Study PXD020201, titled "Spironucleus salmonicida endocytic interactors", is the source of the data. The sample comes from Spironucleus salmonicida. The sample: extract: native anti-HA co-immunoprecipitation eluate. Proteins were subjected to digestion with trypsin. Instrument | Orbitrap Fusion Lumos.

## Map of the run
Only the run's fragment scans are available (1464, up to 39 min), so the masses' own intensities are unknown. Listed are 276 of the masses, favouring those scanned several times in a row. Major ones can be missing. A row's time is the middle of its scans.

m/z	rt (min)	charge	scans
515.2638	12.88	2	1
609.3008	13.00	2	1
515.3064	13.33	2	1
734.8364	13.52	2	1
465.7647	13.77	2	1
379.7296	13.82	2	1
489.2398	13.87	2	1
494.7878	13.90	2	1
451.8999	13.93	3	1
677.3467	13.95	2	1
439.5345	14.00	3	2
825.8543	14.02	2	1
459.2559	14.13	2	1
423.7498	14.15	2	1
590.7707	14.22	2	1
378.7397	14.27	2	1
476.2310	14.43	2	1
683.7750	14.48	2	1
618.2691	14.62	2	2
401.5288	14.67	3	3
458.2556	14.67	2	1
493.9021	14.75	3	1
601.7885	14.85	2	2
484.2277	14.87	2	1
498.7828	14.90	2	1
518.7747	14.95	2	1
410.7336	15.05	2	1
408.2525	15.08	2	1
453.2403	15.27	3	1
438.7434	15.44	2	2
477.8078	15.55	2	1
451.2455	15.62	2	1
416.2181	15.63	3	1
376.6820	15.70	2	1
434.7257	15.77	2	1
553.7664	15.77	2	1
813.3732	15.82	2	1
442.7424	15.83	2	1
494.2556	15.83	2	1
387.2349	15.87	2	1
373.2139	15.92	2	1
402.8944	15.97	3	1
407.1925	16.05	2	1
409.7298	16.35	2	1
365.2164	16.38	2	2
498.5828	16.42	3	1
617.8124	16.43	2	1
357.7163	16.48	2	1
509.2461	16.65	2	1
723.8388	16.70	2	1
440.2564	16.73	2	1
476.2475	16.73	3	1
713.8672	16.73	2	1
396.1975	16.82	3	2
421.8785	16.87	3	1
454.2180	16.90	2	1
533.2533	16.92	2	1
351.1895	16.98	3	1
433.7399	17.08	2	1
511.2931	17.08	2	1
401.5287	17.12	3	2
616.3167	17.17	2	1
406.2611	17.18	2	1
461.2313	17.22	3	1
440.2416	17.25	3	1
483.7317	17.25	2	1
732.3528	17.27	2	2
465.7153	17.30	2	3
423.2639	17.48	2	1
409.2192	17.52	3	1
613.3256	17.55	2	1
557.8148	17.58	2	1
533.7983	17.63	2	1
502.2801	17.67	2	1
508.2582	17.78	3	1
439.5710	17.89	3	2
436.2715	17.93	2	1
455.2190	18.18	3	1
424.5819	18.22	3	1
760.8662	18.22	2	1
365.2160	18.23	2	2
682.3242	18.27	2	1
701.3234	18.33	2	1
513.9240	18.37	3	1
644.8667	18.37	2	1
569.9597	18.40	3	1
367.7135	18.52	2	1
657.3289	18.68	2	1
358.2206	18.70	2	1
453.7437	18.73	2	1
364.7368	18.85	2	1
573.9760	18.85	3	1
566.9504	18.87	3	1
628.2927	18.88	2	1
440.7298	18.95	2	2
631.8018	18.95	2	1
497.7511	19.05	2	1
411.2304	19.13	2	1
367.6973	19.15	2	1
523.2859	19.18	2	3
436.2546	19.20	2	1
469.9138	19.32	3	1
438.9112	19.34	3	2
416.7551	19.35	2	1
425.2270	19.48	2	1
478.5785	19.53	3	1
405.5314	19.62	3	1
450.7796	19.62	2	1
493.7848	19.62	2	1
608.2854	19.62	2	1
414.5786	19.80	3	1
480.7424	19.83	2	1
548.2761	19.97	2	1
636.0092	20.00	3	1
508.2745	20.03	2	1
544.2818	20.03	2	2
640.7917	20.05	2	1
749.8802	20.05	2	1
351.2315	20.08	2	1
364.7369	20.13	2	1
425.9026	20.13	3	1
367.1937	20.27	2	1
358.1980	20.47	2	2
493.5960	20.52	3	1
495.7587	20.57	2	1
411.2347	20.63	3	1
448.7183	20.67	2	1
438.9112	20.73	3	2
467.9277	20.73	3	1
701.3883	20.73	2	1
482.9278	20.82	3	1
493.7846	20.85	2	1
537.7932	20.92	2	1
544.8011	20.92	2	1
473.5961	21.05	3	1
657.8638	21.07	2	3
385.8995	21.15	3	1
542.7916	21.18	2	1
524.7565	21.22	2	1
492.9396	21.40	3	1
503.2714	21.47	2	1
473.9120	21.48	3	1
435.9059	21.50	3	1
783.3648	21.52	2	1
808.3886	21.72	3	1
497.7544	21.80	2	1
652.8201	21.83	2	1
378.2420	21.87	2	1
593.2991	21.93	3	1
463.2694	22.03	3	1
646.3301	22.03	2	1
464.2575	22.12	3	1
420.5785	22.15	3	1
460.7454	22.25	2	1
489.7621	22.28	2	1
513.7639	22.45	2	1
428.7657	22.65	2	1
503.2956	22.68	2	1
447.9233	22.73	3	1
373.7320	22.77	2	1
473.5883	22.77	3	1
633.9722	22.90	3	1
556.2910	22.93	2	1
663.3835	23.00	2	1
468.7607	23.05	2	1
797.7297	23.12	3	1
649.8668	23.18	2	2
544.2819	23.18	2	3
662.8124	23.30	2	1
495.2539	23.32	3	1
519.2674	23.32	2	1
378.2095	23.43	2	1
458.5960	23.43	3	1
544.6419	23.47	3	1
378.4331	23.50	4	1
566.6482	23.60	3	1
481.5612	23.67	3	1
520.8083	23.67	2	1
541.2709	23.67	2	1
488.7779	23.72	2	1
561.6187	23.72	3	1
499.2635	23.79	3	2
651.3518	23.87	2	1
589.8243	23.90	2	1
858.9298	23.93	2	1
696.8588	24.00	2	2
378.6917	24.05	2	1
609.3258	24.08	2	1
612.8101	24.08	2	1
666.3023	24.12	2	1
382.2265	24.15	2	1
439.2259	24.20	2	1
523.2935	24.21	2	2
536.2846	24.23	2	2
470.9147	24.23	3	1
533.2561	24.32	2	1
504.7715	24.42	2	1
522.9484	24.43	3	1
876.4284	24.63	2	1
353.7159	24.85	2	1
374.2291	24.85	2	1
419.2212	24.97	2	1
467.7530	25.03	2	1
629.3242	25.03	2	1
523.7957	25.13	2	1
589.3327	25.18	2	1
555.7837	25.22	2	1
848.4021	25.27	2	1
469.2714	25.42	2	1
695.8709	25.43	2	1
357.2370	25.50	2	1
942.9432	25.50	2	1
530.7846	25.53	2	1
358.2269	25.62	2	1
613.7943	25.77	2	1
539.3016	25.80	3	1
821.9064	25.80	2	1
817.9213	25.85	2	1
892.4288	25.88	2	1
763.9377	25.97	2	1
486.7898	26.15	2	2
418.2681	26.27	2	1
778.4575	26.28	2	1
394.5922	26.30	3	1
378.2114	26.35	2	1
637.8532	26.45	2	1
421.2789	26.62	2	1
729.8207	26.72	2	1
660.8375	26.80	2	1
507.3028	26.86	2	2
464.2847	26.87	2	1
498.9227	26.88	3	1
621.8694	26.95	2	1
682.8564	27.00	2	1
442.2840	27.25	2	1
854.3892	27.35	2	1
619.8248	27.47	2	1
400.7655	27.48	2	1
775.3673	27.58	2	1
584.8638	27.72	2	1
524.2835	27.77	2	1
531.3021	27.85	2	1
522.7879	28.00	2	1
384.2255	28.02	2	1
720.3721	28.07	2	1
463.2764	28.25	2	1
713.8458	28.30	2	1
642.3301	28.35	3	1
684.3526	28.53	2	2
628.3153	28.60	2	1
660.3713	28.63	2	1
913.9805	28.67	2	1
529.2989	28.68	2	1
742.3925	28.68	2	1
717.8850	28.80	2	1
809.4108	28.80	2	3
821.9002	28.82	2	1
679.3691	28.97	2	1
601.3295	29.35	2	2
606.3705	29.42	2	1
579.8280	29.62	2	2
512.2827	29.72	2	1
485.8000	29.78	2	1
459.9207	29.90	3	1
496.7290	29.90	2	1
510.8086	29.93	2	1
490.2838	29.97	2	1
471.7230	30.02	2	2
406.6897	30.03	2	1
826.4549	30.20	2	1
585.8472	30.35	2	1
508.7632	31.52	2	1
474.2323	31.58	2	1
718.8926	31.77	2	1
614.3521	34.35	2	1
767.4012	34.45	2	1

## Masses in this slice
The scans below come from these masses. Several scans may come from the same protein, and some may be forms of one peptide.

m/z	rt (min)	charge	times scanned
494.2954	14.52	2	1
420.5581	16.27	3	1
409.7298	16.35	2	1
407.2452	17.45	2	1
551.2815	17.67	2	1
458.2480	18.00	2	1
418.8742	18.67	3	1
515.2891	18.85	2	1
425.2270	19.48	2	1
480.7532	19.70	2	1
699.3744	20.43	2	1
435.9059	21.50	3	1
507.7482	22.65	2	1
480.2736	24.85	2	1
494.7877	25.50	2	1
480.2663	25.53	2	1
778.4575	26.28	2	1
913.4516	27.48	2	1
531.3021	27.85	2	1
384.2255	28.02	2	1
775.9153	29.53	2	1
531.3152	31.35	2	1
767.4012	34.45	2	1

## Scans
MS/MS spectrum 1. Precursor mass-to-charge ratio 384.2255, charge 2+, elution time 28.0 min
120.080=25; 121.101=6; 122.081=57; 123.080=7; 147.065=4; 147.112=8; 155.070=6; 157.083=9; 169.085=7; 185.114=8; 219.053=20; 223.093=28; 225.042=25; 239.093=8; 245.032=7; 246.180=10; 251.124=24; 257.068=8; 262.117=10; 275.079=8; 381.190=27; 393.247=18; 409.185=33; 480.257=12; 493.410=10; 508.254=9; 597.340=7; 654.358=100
Peak identities: y1 +K = 147.112, y2 +V = 246.180, y3 +F = 393.247, y5 +GF = 597.340, y6 +G = 654.358, internal-GGF = 262.117, internal-GGFF = 409.185, imm. F = 120.080
Match: IGGFFVK [0.90]

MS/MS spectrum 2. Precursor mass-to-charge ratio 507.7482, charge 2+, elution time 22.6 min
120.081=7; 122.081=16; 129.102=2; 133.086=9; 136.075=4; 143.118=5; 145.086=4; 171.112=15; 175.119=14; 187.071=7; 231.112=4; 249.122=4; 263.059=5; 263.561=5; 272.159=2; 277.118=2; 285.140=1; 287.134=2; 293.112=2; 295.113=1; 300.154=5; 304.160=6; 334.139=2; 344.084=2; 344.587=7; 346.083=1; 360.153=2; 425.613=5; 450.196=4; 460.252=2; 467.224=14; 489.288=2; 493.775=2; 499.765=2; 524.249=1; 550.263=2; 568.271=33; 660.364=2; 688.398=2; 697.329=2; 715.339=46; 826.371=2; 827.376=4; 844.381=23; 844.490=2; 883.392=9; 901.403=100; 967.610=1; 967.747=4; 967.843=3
Peak identities: y1 +R = 175.119, y2 +E = 304.160, y3 +Y = 467.224, y4 +T = 568.271, y5 +F = 715.339, y6 +E = 844.381, y7 +G = 901.403, b2 +IG = 171.112, b3 +E = 300.154, y2-NH3 = 287.134, y3-NH3 = 450.196, y4-H2O = 550.263, y5-H2O = 697.329, y6-H2O = 826.371, y7-H2O = 883.392, a2 = 143.118, a3 = 272.159, internal-GE = 187.071, internal-FT-H2O = 231.112, internal-FT = 249.122, internal-EF = 277.118, internal-YE = 293.112, internal-GEF = 334.139, imm. F = 120.081, imm. Y = 136.075
Match: IGEFTYER [0.99]

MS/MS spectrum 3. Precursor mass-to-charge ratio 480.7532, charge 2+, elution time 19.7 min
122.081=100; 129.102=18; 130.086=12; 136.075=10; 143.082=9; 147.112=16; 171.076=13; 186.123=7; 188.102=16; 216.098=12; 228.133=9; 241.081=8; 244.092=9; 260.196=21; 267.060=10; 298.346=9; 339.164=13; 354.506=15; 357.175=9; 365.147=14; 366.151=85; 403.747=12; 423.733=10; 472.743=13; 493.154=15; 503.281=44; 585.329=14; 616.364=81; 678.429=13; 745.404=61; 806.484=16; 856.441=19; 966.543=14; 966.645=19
Peak identities: y1 +K = 147.112, y2 +L = 260.196, y4 +NE = 503.281, y5 +L = 616.364, y6 +E = 745.404, y7++ +T = 423.733, b2 +NT = 216.098, y1-H2O = 129.102, y1-NH3 = 130.086, a2 = 188.102, internal-ELN-H2O = 339.164, internal-ELN = 357.175
Match: NTELNELK [0.98]

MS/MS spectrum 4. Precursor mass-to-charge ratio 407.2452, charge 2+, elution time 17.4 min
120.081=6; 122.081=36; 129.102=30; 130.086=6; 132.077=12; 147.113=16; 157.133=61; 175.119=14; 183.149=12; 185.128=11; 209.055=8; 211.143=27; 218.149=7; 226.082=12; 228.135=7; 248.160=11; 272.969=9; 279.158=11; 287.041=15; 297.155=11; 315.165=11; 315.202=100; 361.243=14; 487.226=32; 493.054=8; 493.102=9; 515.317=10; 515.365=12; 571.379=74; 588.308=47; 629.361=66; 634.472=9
Peak identities: y1 +K = 147.113, y2 +A = 218.149, y3 +P = 315.202, y5 +SI = 515.317, y6 +N = 629.361, b2 +AI = 185.128, y1-H2O = 129.102, y1-NH3 = 130.086, a2 = 157.133, internal-INS-H2O = 297.155, internal-INS = 315.165
Match: AINSIPAK [0.85]; or something else [0.15]

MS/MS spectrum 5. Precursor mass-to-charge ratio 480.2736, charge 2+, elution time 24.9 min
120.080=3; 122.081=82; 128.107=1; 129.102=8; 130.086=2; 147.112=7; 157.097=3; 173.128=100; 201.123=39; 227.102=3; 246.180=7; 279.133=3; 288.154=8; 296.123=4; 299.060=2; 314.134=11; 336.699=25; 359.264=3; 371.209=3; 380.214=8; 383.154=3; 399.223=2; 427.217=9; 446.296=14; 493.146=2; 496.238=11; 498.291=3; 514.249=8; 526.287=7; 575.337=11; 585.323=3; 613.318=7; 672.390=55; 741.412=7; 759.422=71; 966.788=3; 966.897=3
Peak identities: y1 +K = 147.112, y2 +V = 246.180, y3 +L = 359.264, y4 +S = 446.296, y5 +E = 575.337, y6 +P = 672.390, y6++ = 336.699, y7 +S = 759.422, y7++ = 380.214, b2 +SL = 201.123, b3 +S = 288.154, b5 +PE = 514.249, y1-H2O = 129.102, y1-NH3 = 130.086, y7-H2O = 741.412, y7-H2O++ = 371.209, b5-H2O = 496.238, a2 = 173.128, internal-PE = 227.102, internal-SPE-H2O = 296.123, internal-SPE = 314.134, internal-LSPE = 427.217, internal-PESLV = 526.287
Match: SLSPESLVK [0.99]

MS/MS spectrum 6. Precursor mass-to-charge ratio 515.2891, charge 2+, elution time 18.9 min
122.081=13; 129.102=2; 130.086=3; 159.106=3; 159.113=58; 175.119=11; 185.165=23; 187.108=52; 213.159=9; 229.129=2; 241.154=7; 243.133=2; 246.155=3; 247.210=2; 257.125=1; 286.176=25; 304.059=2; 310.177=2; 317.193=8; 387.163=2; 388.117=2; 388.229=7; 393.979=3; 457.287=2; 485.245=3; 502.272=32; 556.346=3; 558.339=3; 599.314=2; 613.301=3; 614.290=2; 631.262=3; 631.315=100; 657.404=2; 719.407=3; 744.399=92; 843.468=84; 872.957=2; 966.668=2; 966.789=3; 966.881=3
Peak identities: y1 +R = 175.119, y2 +A = 246.155, y3 +A = 317.193, y4 +A = 388.229, y5 +N = 502.272, y6 +E = 631.315, y7 +I = 744.399, y8 +V = 843.468, b2 +SV = 187.108, b3 +V = 286.176, y2-NH3 = 229.129, y5-NH3 = 485.245, y6-H2O = 613.301, y6-NH3 = 614.290, a2 = 159.113, internal-VI-CO = 185.165, internal-VI = 213.159, internal-IE = 243.133, internal-NAA = 257.125
Match: SVVIENAAAR [0.99]

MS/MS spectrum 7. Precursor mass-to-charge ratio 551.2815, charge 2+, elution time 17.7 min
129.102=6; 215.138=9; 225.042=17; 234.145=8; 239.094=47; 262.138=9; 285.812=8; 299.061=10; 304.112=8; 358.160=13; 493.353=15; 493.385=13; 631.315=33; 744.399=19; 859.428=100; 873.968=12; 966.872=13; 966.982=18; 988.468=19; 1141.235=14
Peak identities: y5 = 631.315, y6 +I = 744.399, y7 +D = 859.428, y8 +E = 988.468, b3 +LED = 358.160, a2 = 215.138
Match: LEDIQQAER [0.90]

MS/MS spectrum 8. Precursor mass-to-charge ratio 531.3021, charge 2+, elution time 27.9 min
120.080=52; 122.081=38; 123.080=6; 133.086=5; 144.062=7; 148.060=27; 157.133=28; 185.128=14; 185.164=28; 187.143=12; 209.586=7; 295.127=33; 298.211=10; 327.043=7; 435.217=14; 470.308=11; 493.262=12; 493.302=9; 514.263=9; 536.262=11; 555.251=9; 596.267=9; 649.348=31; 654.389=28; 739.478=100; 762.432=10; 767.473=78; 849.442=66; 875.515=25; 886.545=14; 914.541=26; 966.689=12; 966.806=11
Peak identities: y1 +E = 148.060, y2 +F = 295.127, y7 = 849.442, b4 = 470.308, b6 +PS = 654.389, b7 +I = 767.473, b8 +F = 914.541, a2 = 185.164, a7 = 739.478, a8 = 886.545, imm. F = 120.080
Match: VLTRPSIFE [0.99]

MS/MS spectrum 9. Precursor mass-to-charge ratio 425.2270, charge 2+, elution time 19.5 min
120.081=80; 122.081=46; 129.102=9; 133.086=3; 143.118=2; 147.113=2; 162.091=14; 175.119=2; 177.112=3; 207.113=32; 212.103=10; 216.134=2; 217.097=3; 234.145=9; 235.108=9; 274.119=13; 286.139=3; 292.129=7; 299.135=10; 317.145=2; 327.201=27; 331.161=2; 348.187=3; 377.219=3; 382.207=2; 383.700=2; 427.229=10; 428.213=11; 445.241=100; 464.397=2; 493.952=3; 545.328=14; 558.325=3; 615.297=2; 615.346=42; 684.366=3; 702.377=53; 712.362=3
Peak identities: y1 +K = 147.113, y2 +S = 234.145, y3 +N = 348.187, y4 +P = 445.241, y5 +L = 558.325, y6 +G = 615.346, y7 +S = 702.377, b2 +FS = 235.108, b3 +G = 292.129, y1-H2O = 129.102, y2-H2O = 216.134, y3-NH3 = 331.161, y4-H2O = 427.229, y4-NH3 = 428.213, y7-H2O = 684.366, b2-H2O = 217.097, b3-H2O = 274.119, a2 = 207.113, internal-PN = 212.103, internal-PNS = 299.135, internal-GLPN = 382.207, imm. F = 120.081
Match: FSGLPNSK [0.99]

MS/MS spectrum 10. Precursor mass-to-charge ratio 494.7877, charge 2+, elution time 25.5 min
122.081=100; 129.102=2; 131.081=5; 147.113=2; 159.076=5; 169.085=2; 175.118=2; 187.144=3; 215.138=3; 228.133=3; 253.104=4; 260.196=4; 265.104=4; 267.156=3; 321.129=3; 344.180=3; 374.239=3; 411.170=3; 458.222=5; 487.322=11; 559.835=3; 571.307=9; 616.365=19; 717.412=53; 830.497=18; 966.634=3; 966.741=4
Peak identities: y1 +K = 147.113, y2 +L = 260.196, y3 +N = 374.239, y4 +L = 487.322, y5 +E = 616.365, y6 +T = 717.412, y7 +I = 830.497, b2 +SA = 159.076, y1-H2O = 129.102, a2 = 131.081, internal-IT-CO = 187.144, internal-IT = 215.138, internal-LN = 228.133, internal-ITE = 344.180, internal-TELN = 458.222
Match: SAITELNLK [0.99]

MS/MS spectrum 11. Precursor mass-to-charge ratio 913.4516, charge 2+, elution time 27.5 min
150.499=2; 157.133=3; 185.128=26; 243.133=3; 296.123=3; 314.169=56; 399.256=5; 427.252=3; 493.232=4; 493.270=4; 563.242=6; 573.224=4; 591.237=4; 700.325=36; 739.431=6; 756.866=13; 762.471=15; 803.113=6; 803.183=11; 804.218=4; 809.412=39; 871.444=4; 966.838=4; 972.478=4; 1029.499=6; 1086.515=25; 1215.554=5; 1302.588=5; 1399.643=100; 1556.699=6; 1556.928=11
Peak identities: y7 = 809.412, y8 +Y = 972.478, y9 +G = 1029.499, y10 +G = 1086.515, y11 +E = 1215.554, y12 +S = 1302.588, y13 +P = 1399.643, y13++ = 700.325, y14++ +L = 756.866, b2 +LA = 185.128, b3 +E = 314.169, b4 +L = 427.252, a2 = 157.133, a4 = 399.256, internal-EL = 243.133, internal-PSEGGY = 591.237
Match: LAELPSEGGYPSYLSSR [0.99]

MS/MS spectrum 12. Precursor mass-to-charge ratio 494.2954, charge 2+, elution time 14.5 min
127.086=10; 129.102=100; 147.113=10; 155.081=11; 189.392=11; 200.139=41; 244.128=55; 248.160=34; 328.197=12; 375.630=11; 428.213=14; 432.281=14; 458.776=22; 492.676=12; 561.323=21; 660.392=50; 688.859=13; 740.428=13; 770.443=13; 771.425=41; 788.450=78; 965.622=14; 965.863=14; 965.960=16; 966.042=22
Peak identities: y1 +K = 147.113, y2 +T = 248.160, y4 +AI = 432.281, y5 +E = 561.323, y6 +V = 660.392, y7 +Q = 788.450, y8++ +K = 458.776, b2 +AK = 200.139, b3 +Q = 328.197, b7 = 740.428, y1-H2O = 129.102, y7-H2O = 770.443, y7-NH3 = 771.425, internal-QVEA = 428.213
Match: AKQVEAITK [0.99]

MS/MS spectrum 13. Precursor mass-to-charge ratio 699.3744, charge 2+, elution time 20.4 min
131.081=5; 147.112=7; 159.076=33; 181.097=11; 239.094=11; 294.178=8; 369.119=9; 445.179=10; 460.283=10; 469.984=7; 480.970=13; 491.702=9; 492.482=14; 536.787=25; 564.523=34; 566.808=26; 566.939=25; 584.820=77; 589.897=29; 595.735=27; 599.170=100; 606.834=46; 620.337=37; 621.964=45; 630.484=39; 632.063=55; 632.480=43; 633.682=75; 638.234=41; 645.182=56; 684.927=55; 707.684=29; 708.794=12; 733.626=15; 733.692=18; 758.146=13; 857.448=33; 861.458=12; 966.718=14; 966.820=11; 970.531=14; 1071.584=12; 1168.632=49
Peak identities: y1 +K = 147.112, y4 +GKQ = 460.283, y7 +YAY = 857.448, y8 +L = 970.531, y9 +T = 1071.584, y10 +P = 1168.632, y10++ = 584.820, y11++ +A = 620.337, b2 +SA = 159.076, a2 = 131.081
Match: SAAPTLYAYGKQK [0.99]

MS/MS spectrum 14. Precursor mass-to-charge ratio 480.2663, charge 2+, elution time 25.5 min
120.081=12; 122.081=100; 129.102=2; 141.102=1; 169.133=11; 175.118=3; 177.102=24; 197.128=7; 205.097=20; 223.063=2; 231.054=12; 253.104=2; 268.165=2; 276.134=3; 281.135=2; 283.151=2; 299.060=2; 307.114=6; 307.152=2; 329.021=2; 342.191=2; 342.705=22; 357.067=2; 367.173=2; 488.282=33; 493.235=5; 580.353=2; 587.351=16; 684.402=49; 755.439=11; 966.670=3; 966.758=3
Peak identities: y1 +R = 175.118, y4 +AIE = 488.282, y5 +V = 587.351, y6 +P = 684.402, y6++ = 342.705, y7 +A = 755.439, b2 +GF = 205.097, b3 +A = 276.134, a2 = 177.102, internal-PV-CO = 169.133, internal-PV = 197.128, internal-APV = 268.165, imm. F = 120.081
Match: GFAPVAIER [0.90]

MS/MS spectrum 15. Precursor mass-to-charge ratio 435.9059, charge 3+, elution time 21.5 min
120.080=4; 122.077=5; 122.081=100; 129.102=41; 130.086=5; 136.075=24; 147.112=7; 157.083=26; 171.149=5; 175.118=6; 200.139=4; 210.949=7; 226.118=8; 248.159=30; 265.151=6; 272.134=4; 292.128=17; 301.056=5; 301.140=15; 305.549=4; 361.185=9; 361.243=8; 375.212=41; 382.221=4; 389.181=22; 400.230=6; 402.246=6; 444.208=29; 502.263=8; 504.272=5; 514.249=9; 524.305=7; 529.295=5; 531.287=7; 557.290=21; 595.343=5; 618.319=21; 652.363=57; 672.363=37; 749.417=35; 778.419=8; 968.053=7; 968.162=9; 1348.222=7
Peak identities: y1 +K = 147.112, y2 +T = 248.159, y3 +I = 361.243, y4 +Y = 524.305, y5 +A = 595.343, y6 +G = 652.363, y7 +P = 749.417, y7++ = 375.212, b2 +AK = 200.139, b4 +ED = 444.208, b5 +I = 557.290, y1-H2O = 129.102, y1-NH3 = 130.086, a5 = 529.295, internal-PGA = 226.118, internal-GAY = 292.128, internal-PGAY = 389.181, internal-PGAYI = 502.263, imm. Y = 136.075
Match: AKEDIPGAYITK [0.99]

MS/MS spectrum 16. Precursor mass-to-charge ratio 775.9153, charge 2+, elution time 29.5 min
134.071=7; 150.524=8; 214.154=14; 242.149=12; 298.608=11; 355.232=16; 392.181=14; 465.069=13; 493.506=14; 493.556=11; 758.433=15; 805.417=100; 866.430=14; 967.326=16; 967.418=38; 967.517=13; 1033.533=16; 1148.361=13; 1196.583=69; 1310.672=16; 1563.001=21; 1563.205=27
Peak identities: y7 = 805.417, y9 +DI = 1033.533, y10 +Y = 1196.583, b2 +QL = 242.149, b3 +I = 355.232, a2 = 214.154, internal-IYD = 392.181
Match: QLIYDIPTNQFAK [0.90]

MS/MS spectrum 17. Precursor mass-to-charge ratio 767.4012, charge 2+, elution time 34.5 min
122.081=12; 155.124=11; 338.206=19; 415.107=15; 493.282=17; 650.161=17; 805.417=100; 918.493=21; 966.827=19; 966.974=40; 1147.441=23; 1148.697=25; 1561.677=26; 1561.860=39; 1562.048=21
Peak identities: y4 = 493.282, y7 +PTN = 805.417, y8 +I = 918.493, b3 +[-17.0265]-QLI = 338.206
Match: [-17.0265]-QLIYDIPTNQFAK [0.90]

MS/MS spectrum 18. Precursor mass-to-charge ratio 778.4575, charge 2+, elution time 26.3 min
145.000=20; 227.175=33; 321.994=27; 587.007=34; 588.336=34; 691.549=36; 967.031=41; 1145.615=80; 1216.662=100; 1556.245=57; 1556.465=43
Peak identities: y10 = 1145.615, y11 +A = 1216.662, b2 +IL = 227.175
Match: ILLANTALDQDKIK [0.60]; or something else [0.40]

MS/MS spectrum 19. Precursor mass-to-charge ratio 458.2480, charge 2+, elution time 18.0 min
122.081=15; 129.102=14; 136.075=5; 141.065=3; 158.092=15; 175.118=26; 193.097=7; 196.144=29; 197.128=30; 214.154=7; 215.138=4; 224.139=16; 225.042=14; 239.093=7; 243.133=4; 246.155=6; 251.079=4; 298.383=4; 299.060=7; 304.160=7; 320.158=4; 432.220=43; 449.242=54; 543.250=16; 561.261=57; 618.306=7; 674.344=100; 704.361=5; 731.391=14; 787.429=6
Peak identities: y1 +R = 175.118, y2 +E = 304.160, y3 +Q = 432.220, y4 +E = 561.261, y5 +L = 674.344, y6 +L = 787.429, y1-NH3 = 158.092, y4-H2O = 543.250, b2-H2O = 224.139, a2 = 214.154, p-H2O++ = 449.242, internal-LE-CO = 215.138, internal-LE = 243.133
Match: QLLEQER [0.85]; or QIIEQER [0.10]
I/L variants: identical fragment masses.

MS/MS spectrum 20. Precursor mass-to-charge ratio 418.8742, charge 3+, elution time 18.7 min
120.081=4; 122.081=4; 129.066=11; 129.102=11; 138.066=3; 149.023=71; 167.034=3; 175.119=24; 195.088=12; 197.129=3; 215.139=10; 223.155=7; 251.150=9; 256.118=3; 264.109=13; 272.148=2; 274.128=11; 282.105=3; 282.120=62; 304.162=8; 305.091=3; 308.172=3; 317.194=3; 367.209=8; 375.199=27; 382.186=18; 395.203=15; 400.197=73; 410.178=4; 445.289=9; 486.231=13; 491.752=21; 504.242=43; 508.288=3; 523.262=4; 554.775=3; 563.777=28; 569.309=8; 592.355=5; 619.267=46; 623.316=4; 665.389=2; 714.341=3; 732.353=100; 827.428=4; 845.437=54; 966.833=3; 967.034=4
Peak identities: y1 +R = 175.119, y2 +E = 304.162, y3 +A = 375.199, y4 +E = 504.242, y5 +D = 619.267, y6 +L = 732.353, y7 +I = 845.437, y8++ +H = 491.752, y10++ +SG = 563.777, b2 +GA = 129.066, b5 +SGH = 410.178, b6 +I = 523.262, y4-H2O = 486.231, y6-H2O = 714.341, y7-H2O = 827.428, y10-H2O++ = 554.775, a5 = 382.186, internal-GH = 195.088, internal-HI-CO = 223.155, internal-HI = 251.150, internal-SGH-H2O = 264.109, internal-SGH = 282.120, internal-GHI = 308.172, internal-SGHI = 395.203
Match: GASGHILDEAER [0.99]

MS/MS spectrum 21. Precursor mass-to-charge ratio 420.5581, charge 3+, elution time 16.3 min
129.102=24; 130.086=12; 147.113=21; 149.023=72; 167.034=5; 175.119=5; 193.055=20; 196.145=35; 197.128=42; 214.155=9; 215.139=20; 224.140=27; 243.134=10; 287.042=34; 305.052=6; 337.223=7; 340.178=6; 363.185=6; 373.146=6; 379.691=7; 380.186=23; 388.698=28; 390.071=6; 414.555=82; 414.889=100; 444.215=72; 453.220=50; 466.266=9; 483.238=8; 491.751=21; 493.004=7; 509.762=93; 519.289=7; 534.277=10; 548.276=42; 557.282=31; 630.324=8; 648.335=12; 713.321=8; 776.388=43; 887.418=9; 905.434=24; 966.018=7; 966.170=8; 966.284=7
Against scan 19, this peptide measures about 344.17 Da heavier. Moved by the same mass: scan 19's y1 to 519.289 (y4 here), y2 to 648.335 (y5 here), y3 to 776.388 (y6 here), y4 to 905.434 (y7 here).
Peak identities: y1 +K = 147.113, y3 +SE = 363.185, y4 +R = 519.289, y5 +E = 648.335, y6 +Q = 776.388, y6++ = 388.698, y7 +E = 905.434, y7++ = 453.220, y8++ +L = 509.762, y8+++ = 340.178, b9++ = 557.282, y1-H2O = 129.102, y1-NH3 = 130.086, y5-H2O = 630.324, y6-H2O++ = 379.691, y6-NH3++ = 380.186, y7-H2O = 887.418, y7-H2O++ = 444.215, b2-H2O = 224.140, b3-H2O = 337.223, b4-H2O = 466.266, b9-H2O++ = 548.276, a2 = 214.155, p-H2O+++ = 414.555, internal-LE-CO = 215.139, internal-LE = 243.134, p-H2O+++ 13C = 414.889
Match: QLLEQERSEK [0.99]

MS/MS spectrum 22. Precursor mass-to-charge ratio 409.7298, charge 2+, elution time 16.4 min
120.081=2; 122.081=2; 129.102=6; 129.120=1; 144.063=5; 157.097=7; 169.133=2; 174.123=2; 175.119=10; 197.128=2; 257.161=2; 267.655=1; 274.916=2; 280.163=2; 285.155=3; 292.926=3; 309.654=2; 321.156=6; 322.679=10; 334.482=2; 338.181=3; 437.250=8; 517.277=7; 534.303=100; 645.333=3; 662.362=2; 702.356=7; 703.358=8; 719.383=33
Peak identities: y1 +R = 175.119, y2 +Y = 338.181, y3 +V = 437.250, y4 +P = 534.303, y4++ = 267.655, y5 +Q = 662.362, y6 +G = 719.383, b2 +VG = 157.097, b3 +Q = 285.155, y2-NH3 = 321.156, y4-NH3 = 517.277, y5-NH3 = 645.333, y6-NH3 = 702.356, a2 = 129.102, a3 = 257.161, internal-PV-CO = 169.133, internal-PV = 197.128
Match: VGQPVYR [0.99]

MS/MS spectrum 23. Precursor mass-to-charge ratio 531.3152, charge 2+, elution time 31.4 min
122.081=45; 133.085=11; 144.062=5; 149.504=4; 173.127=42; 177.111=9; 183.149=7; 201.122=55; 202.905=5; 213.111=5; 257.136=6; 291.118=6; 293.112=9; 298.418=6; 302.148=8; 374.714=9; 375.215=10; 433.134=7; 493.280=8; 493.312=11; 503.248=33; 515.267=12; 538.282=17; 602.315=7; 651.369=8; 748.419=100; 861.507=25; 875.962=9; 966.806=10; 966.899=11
Peak identities: y4 = 538.282, y5 +L = 651.369, y6 +P = 748.419, y6++ = 374.714, y7 +L = 861.507, b2 +SL = 201.122, a2 = 173.127, internal-YE = 293.112, internal-PLYE = 503.248, internal-PLYEV = 602.315
Match: SLLPLYEVK [0.99]

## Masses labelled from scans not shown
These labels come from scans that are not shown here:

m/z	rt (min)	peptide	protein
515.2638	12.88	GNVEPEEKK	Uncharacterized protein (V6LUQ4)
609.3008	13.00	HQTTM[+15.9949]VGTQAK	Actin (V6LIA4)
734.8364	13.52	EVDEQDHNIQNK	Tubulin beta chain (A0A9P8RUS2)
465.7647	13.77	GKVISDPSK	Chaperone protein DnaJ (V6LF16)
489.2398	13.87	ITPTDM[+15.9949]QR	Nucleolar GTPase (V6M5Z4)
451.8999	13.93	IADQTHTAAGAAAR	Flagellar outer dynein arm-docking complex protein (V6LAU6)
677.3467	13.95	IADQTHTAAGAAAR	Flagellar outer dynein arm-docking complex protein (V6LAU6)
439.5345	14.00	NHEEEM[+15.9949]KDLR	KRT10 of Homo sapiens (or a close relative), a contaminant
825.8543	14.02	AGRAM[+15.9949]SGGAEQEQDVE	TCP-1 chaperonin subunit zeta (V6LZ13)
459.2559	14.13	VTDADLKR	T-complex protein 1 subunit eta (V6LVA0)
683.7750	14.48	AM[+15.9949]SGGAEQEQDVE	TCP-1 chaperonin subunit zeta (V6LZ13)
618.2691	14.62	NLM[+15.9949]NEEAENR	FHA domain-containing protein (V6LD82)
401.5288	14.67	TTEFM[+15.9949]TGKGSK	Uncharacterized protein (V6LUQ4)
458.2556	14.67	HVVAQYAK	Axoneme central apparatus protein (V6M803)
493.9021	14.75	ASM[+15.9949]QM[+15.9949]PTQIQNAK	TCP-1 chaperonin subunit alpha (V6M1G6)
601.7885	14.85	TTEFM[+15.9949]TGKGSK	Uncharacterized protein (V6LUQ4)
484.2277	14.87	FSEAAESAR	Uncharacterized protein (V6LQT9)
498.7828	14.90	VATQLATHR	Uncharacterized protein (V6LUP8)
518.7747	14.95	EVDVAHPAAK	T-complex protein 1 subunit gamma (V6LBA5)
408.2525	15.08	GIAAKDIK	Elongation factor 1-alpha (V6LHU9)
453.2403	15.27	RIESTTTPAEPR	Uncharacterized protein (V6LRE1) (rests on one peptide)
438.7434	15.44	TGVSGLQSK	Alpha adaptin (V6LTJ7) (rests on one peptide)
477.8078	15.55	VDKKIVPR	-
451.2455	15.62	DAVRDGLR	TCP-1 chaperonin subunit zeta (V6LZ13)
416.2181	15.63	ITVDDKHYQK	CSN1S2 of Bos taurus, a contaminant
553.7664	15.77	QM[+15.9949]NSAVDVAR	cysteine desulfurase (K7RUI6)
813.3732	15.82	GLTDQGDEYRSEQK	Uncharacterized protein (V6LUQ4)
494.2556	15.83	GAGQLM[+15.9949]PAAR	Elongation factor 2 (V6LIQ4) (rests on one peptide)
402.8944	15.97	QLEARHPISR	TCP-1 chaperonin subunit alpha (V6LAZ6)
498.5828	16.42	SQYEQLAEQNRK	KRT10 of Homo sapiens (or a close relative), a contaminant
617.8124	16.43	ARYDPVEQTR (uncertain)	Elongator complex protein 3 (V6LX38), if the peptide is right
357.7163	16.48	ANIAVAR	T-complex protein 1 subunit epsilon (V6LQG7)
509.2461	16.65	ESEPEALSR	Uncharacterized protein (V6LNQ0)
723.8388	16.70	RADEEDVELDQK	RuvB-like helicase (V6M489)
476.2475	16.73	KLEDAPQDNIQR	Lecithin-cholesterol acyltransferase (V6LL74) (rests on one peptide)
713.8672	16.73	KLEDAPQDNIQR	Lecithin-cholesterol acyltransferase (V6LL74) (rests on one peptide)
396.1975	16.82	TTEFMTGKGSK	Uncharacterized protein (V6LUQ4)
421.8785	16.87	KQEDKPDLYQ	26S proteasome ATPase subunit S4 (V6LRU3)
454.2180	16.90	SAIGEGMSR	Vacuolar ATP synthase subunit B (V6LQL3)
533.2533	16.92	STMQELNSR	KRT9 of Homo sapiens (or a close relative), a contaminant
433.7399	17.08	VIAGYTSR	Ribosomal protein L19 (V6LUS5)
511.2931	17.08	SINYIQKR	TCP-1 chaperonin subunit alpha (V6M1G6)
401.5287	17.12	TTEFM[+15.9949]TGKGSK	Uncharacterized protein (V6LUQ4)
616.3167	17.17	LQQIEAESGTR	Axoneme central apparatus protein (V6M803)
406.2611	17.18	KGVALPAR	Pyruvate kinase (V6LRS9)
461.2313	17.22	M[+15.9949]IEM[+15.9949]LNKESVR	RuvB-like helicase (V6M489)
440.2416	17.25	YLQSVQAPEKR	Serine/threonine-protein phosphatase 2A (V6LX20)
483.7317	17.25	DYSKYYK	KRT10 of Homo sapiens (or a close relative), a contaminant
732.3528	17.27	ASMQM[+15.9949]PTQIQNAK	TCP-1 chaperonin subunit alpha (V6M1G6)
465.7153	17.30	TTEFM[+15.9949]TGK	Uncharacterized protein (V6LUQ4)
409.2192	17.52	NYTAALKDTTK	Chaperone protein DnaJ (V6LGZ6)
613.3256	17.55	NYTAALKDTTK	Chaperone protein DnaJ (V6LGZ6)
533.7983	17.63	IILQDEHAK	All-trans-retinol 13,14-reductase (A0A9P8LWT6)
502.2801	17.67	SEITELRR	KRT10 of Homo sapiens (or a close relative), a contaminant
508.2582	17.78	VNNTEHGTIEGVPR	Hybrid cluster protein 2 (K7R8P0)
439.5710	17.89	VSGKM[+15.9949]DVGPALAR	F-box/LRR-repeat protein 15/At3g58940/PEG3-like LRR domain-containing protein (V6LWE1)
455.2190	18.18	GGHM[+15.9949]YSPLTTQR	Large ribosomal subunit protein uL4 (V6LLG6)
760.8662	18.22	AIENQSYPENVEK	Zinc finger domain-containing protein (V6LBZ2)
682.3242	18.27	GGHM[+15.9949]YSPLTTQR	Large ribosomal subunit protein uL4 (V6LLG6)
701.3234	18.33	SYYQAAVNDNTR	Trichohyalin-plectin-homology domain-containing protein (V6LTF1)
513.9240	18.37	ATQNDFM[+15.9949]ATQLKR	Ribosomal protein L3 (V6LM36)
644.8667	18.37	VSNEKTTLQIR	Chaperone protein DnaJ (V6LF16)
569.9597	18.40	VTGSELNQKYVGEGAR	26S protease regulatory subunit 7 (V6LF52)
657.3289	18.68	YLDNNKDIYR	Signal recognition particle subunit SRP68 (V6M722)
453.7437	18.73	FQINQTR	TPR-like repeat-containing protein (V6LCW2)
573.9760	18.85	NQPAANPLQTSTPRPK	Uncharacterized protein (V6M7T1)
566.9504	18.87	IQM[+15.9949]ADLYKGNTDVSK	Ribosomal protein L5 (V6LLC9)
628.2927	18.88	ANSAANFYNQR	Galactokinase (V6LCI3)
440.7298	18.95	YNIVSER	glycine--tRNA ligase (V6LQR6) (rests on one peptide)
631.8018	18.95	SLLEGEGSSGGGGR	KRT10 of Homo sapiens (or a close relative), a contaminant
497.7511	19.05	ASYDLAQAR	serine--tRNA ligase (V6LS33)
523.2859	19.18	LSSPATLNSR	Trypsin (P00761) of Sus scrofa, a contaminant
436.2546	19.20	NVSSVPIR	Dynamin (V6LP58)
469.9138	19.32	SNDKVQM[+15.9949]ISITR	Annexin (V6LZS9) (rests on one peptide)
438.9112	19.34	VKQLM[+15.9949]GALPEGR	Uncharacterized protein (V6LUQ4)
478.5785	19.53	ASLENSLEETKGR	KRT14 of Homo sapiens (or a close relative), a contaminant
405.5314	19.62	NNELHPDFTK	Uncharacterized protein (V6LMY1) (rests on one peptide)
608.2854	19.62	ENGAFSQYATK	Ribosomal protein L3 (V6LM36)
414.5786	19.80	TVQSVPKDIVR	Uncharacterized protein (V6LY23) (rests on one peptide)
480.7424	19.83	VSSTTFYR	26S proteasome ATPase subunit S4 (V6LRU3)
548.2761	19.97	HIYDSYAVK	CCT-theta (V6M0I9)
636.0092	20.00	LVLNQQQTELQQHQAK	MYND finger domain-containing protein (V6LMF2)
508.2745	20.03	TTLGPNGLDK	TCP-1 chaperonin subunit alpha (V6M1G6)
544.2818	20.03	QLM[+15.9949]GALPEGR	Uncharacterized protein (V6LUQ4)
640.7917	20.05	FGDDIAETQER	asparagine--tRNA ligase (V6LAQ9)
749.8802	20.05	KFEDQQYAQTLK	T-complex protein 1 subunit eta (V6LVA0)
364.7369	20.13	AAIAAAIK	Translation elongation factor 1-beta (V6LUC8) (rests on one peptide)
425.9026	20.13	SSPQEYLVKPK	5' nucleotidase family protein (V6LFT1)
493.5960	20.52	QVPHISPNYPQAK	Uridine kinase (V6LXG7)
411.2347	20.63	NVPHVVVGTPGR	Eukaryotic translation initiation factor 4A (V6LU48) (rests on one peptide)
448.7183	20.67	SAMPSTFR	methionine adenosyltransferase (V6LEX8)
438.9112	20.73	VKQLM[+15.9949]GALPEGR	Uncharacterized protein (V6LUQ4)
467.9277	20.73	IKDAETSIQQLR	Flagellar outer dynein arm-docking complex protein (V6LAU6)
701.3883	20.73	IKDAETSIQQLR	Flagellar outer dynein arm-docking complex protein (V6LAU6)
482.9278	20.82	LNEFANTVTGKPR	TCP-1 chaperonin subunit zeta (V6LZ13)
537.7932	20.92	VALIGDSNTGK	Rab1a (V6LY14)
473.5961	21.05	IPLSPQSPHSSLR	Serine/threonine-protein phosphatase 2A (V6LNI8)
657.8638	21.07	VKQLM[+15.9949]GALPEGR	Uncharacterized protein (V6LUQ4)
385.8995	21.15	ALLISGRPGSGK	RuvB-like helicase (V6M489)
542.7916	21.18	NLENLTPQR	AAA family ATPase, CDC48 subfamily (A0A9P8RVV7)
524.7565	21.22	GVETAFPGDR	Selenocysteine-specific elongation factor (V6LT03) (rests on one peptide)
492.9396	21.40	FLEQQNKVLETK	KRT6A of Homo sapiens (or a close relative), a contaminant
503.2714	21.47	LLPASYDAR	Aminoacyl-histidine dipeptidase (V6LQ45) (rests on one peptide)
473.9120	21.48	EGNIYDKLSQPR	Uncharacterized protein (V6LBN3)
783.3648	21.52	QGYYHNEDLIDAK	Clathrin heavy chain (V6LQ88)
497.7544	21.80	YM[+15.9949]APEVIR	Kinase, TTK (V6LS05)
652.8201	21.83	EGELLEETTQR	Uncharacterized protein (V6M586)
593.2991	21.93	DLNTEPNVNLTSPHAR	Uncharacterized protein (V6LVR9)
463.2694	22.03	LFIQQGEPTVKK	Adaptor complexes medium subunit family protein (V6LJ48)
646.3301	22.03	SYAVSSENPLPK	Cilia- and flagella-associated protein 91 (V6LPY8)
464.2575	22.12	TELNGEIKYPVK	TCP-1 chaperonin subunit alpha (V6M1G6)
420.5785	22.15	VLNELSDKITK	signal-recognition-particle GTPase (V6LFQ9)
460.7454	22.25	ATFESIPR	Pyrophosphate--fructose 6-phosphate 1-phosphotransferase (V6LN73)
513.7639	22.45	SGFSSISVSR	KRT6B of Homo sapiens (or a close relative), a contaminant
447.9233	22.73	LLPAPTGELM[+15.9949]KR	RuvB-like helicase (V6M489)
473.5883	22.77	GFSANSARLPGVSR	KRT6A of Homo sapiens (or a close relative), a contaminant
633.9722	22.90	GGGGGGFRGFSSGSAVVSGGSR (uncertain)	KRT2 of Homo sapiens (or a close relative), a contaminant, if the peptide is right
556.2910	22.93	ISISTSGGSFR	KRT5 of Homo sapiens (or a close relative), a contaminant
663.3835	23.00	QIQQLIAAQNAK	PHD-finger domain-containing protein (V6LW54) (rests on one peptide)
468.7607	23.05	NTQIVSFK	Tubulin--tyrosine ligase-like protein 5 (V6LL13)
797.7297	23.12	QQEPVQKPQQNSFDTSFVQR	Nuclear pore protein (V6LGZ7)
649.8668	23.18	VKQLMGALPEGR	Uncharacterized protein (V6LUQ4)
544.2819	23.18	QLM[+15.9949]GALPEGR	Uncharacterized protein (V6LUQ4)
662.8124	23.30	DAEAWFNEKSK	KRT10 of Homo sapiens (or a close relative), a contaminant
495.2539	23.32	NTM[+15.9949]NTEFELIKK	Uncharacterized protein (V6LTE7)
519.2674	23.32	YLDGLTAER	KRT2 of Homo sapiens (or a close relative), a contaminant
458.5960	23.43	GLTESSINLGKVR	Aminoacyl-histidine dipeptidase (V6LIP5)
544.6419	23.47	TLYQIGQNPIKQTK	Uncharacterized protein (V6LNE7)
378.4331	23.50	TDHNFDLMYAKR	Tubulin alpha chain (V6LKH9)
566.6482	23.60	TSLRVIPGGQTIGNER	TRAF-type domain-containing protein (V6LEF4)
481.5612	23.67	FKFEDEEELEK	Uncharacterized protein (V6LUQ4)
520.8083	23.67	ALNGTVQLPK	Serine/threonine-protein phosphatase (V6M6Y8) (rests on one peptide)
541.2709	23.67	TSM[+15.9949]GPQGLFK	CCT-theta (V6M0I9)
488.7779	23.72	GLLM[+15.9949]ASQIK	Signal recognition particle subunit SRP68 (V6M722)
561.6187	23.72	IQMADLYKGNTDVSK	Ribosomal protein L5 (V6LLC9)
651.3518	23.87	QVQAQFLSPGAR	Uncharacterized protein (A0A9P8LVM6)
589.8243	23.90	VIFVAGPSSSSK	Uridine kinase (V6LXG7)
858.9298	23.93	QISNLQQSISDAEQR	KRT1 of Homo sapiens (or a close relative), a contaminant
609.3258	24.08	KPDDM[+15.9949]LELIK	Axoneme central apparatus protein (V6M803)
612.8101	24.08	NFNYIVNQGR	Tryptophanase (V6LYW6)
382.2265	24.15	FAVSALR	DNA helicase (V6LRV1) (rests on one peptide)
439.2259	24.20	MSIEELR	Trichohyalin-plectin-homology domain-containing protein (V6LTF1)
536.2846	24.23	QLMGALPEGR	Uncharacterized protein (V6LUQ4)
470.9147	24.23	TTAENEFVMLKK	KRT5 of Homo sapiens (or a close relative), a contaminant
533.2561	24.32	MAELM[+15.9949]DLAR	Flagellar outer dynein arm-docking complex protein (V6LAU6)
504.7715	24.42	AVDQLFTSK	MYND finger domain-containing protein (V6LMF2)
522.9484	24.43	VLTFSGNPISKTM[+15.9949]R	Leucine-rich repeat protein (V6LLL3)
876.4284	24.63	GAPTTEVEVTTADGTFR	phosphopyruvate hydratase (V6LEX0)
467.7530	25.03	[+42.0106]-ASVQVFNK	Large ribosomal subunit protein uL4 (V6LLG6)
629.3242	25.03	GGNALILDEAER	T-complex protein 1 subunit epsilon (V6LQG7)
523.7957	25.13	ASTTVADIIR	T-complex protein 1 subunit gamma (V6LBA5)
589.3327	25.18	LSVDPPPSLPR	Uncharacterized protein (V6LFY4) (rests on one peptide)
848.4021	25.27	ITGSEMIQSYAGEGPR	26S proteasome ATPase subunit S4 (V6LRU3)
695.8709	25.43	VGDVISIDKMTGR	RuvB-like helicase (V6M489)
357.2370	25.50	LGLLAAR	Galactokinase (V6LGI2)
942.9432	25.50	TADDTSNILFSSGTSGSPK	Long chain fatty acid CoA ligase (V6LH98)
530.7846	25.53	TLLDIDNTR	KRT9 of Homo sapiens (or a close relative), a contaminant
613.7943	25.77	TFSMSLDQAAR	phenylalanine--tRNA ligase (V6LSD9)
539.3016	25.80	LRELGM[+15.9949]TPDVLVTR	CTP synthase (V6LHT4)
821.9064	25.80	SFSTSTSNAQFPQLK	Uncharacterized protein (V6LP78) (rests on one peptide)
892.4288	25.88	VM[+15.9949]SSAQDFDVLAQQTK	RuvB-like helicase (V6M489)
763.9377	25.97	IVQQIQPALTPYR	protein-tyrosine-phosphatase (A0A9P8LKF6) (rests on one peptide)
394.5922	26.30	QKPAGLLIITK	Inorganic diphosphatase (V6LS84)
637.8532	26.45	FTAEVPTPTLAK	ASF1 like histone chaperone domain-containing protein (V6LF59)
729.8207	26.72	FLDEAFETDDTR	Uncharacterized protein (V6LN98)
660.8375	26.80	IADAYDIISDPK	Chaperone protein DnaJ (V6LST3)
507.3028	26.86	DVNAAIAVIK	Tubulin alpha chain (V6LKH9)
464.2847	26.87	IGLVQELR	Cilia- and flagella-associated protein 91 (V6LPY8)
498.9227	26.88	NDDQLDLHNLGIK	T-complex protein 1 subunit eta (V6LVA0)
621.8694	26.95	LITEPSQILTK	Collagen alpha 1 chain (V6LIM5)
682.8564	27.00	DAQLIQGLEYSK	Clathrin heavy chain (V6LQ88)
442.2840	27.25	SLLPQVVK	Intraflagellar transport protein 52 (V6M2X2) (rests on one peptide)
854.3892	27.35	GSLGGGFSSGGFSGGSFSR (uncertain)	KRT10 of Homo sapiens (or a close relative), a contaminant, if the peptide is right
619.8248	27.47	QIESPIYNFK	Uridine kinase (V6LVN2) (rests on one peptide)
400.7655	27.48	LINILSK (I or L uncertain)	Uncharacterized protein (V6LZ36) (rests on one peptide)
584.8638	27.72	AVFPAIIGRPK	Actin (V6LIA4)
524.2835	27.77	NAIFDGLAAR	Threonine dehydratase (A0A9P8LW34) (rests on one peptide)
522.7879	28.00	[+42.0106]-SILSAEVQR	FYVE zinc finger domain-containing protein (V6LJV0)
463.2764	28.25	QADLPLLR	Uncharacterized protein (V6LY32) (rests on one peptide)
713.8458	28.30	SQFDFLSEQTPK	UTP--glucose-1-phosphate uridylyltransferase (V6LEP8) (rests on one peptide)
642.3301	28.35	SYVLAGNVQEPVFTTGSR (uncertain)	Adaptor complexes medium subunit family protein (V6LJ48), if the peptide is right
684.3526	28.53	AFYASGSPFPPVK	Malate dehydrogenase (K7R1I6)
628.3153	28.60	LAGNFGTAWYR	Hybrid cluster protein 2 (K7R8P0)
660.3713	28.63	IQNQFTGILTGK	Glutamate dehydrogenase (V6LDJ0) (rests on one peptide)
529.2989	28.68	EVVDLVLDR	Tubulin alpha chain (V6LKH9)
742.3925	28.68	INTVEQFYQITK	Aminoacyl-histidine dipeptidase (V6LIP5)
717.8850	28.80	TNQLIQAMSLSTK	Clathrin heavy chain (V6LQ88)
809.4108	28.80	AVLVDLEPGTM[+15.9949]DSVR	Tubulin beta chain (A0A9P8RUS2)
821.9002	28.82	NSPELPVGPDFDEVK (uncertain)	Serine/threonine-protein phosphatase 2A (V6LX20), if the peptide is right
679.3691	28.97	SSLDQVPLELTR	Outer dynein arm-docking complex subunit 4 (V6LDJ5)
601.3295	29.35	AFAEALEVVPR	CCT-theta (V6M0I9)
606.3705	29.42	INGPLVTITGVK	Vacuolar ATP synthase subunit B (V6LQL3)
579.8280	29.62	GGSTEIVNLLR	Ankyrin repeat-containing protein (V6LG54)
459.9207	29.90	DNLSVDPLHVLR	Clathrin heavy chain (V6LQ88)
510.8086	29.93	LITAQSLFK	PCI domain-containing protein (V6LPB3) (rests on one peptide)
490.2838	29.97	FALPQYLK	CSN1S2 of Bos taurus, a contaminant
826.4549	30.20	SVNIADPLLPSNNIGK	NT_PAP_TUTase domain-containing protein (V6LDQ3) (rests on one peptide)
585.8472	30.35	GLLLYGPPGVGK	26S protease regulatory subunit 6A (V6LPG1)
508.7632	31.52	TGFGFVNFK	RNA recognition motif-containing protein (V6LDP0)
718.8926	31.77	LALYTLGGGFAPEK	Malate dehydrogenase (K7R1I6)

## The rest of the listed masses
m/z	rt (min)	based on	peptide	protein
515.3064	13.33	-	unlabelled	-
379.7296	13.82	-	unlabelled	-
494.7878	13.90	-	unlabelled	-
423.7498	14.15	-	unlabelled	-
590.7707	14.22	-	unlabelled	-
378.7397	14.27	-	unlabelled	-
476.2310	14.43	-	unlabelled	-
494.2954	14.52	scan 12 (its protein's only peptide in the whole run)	AKQVEAITK	polynucleotide adenylyltransferase (V6M0H0) (rests on one peptide)
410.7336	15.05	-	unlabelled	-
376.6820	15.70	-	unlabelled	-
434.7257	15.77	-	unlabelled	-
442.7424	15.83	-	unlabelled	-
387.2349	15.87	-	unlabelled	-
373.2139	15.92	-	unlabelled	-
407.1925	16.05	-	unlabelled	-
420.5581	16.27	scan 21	QLLEQERSEK	Dynein regulatory complex protein 9 (V6LL71)
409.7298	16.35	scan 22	VGQPVYR	H(+)-transporting two-sector ATPase (V6LVP9)
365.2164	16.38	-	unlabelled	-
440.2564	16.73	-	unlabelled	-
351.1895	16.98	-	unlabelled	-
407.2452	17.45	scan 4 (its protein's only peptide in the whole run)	AINSIPAK	Uncharacterized protein (V6LFU6) (rests on one peptide)
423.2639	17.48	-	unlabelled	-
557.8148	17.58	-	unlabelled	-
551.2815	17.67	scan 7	LEDIQQAER	CCT-beta (V6LCP1)
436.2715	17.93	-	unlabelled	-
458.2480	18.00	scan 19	QLLEQER	Dynein regulatory complex protein 9 (V6LL71)
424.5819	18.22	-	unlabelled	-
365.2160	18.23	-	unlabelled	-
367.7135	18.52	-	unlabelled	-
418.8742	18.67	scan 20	GASGHILDEAER	CCT-beta (V6LCP1)
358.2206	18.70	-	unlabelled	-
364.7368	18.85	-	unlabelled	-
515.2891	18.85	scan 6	SVVIENAAAR	CCT-beta (V6LCP1)
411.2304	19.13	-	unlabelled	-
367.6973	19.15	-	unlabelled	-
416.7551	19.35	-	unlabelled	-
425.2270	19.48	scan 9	FSGLPNSK	CCT-beta (V6LCP1)
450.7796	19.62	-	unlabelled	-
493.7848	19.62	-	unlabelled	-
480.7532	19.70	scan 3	NTELNELK	Dynein regulatory complex protein 9 (V6LL71)
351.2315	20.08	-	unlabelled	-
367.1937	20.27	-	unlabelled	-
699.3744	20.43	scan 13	SAAPTLYAYGKQK	Uncharacterized protein (V6LVG6)
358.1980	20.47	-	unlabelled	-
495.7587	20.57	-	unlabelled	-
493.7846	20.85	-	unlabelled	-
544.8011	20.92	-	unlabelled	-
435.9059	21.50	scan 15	AKEDIPGAYITK	Uncharacterized protein (V6LVG6)
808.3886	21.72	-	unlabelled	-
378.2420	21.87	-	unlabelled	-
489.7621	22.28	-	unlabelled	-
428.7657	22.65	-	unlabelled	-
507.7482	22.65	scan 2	IGEFTYER	Arginine deiminase (V6LYQ5)
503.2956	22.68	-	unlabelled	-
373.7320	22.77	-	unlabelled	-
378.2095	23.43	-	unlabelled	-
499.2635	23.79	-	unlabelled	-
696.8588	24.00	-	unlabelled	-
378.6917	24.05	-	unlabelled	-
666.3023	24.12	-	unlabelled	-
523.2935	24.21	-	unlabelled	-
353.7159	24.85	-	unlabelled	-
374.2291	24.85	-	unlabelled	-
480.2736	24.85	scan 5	SLSPESLVK	Arginine deiminase (V6LYQ5)
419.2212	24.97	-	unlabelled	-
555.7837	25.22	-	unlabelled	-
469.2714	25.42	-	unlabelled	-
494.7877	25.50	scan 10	SAITELNLK	Dynein regulatory complex protein 9 (V6LL71)
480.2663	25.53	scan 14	GFAPVAIER	Uncharacterized protein (V6LVG6)
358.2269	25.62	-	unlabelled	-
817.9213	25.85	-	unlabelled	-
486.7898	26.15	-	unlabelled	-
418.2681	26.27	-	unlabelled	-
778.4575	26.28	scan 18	ILLANTALDQDKIK (uncertain)	CCT-beta (V6LCP1), if the peptide is right
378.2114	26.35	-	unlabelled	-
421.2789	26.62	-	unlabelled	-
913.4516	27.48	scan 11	LAELPSEGGYPSYLSSR	H(+)-transporting two-sector ATPase (V6LVP9)
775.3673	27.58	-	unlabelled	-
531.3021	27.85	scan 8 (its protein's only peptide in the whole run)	VLTRPSIFE	Uncharacterized protein (V6LMT2) (rests on one peptide)
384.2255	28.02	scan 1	IGGFFVK	PPPDE putative peptidase domain-containing protein (V6LEJ9)
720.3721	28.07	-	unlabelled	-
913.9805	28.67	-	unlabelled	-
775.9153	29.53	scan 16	QLIYDIPTNQFAK	CCT-beta (V6LCP1)
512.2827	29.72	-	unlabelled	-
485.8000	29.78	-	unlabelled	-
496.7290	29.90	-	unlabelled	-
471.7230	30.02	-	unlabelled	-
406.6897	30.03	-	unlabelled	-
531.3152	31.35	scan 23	SLLPLYEVK	PPPDE putative peptidase domain-containing protein (V6LEJ9)
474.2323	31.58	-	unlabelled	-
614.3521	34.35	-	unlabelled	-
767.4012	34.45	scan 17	[-17.0265]-QLIYDIPTNQFAK	CCT-beta (V6LCP1)

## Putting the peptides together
- Scans 1 and 23: 2 peptides of PPPDE putative peptidase domain-containing protein (SS50377_23979, V6LEJ9). These scans cover residues 324-332 and 463-469 of its 490 residues.
- Scans 2 and 5: 2 peptides of Arginine deiminase (SS50377_10960, V6LYQ5). These scans cover residues 113-121 and 199-206 of its 546 residues.
- Scans 3, 10, 19 and 21: 4 peptides of Dynein regulatory complex protein 9 (SS50377_14711, V6LL71). These scans cover residues 146-154, 210-217 and 311-320 of its 393 residues.
- Scans 6, 7, 9, 16, 17 and 20: 5 peptides of CCT-beta (SS50377_19164, V6LCP1). These scans cover residues 69-78, 256-264, 286-298, 355-362 and 370-381 of its 523 residues. Scan 18 may belong here too.
- Scans 11 and 22: 2 peptides of H(+)-transporting two-sector ATPase (SS50377_11106, V6LVP9). These scans cover residues 61-67 and 401-417 of its 642 residues.
- Scans 13, 14 and 15: 3 peptides of Uncharacterized protein (SS50377_15308, V6LVG6). These scans cover residues 68-80, 95-103 and 221-232 of its 419 residues.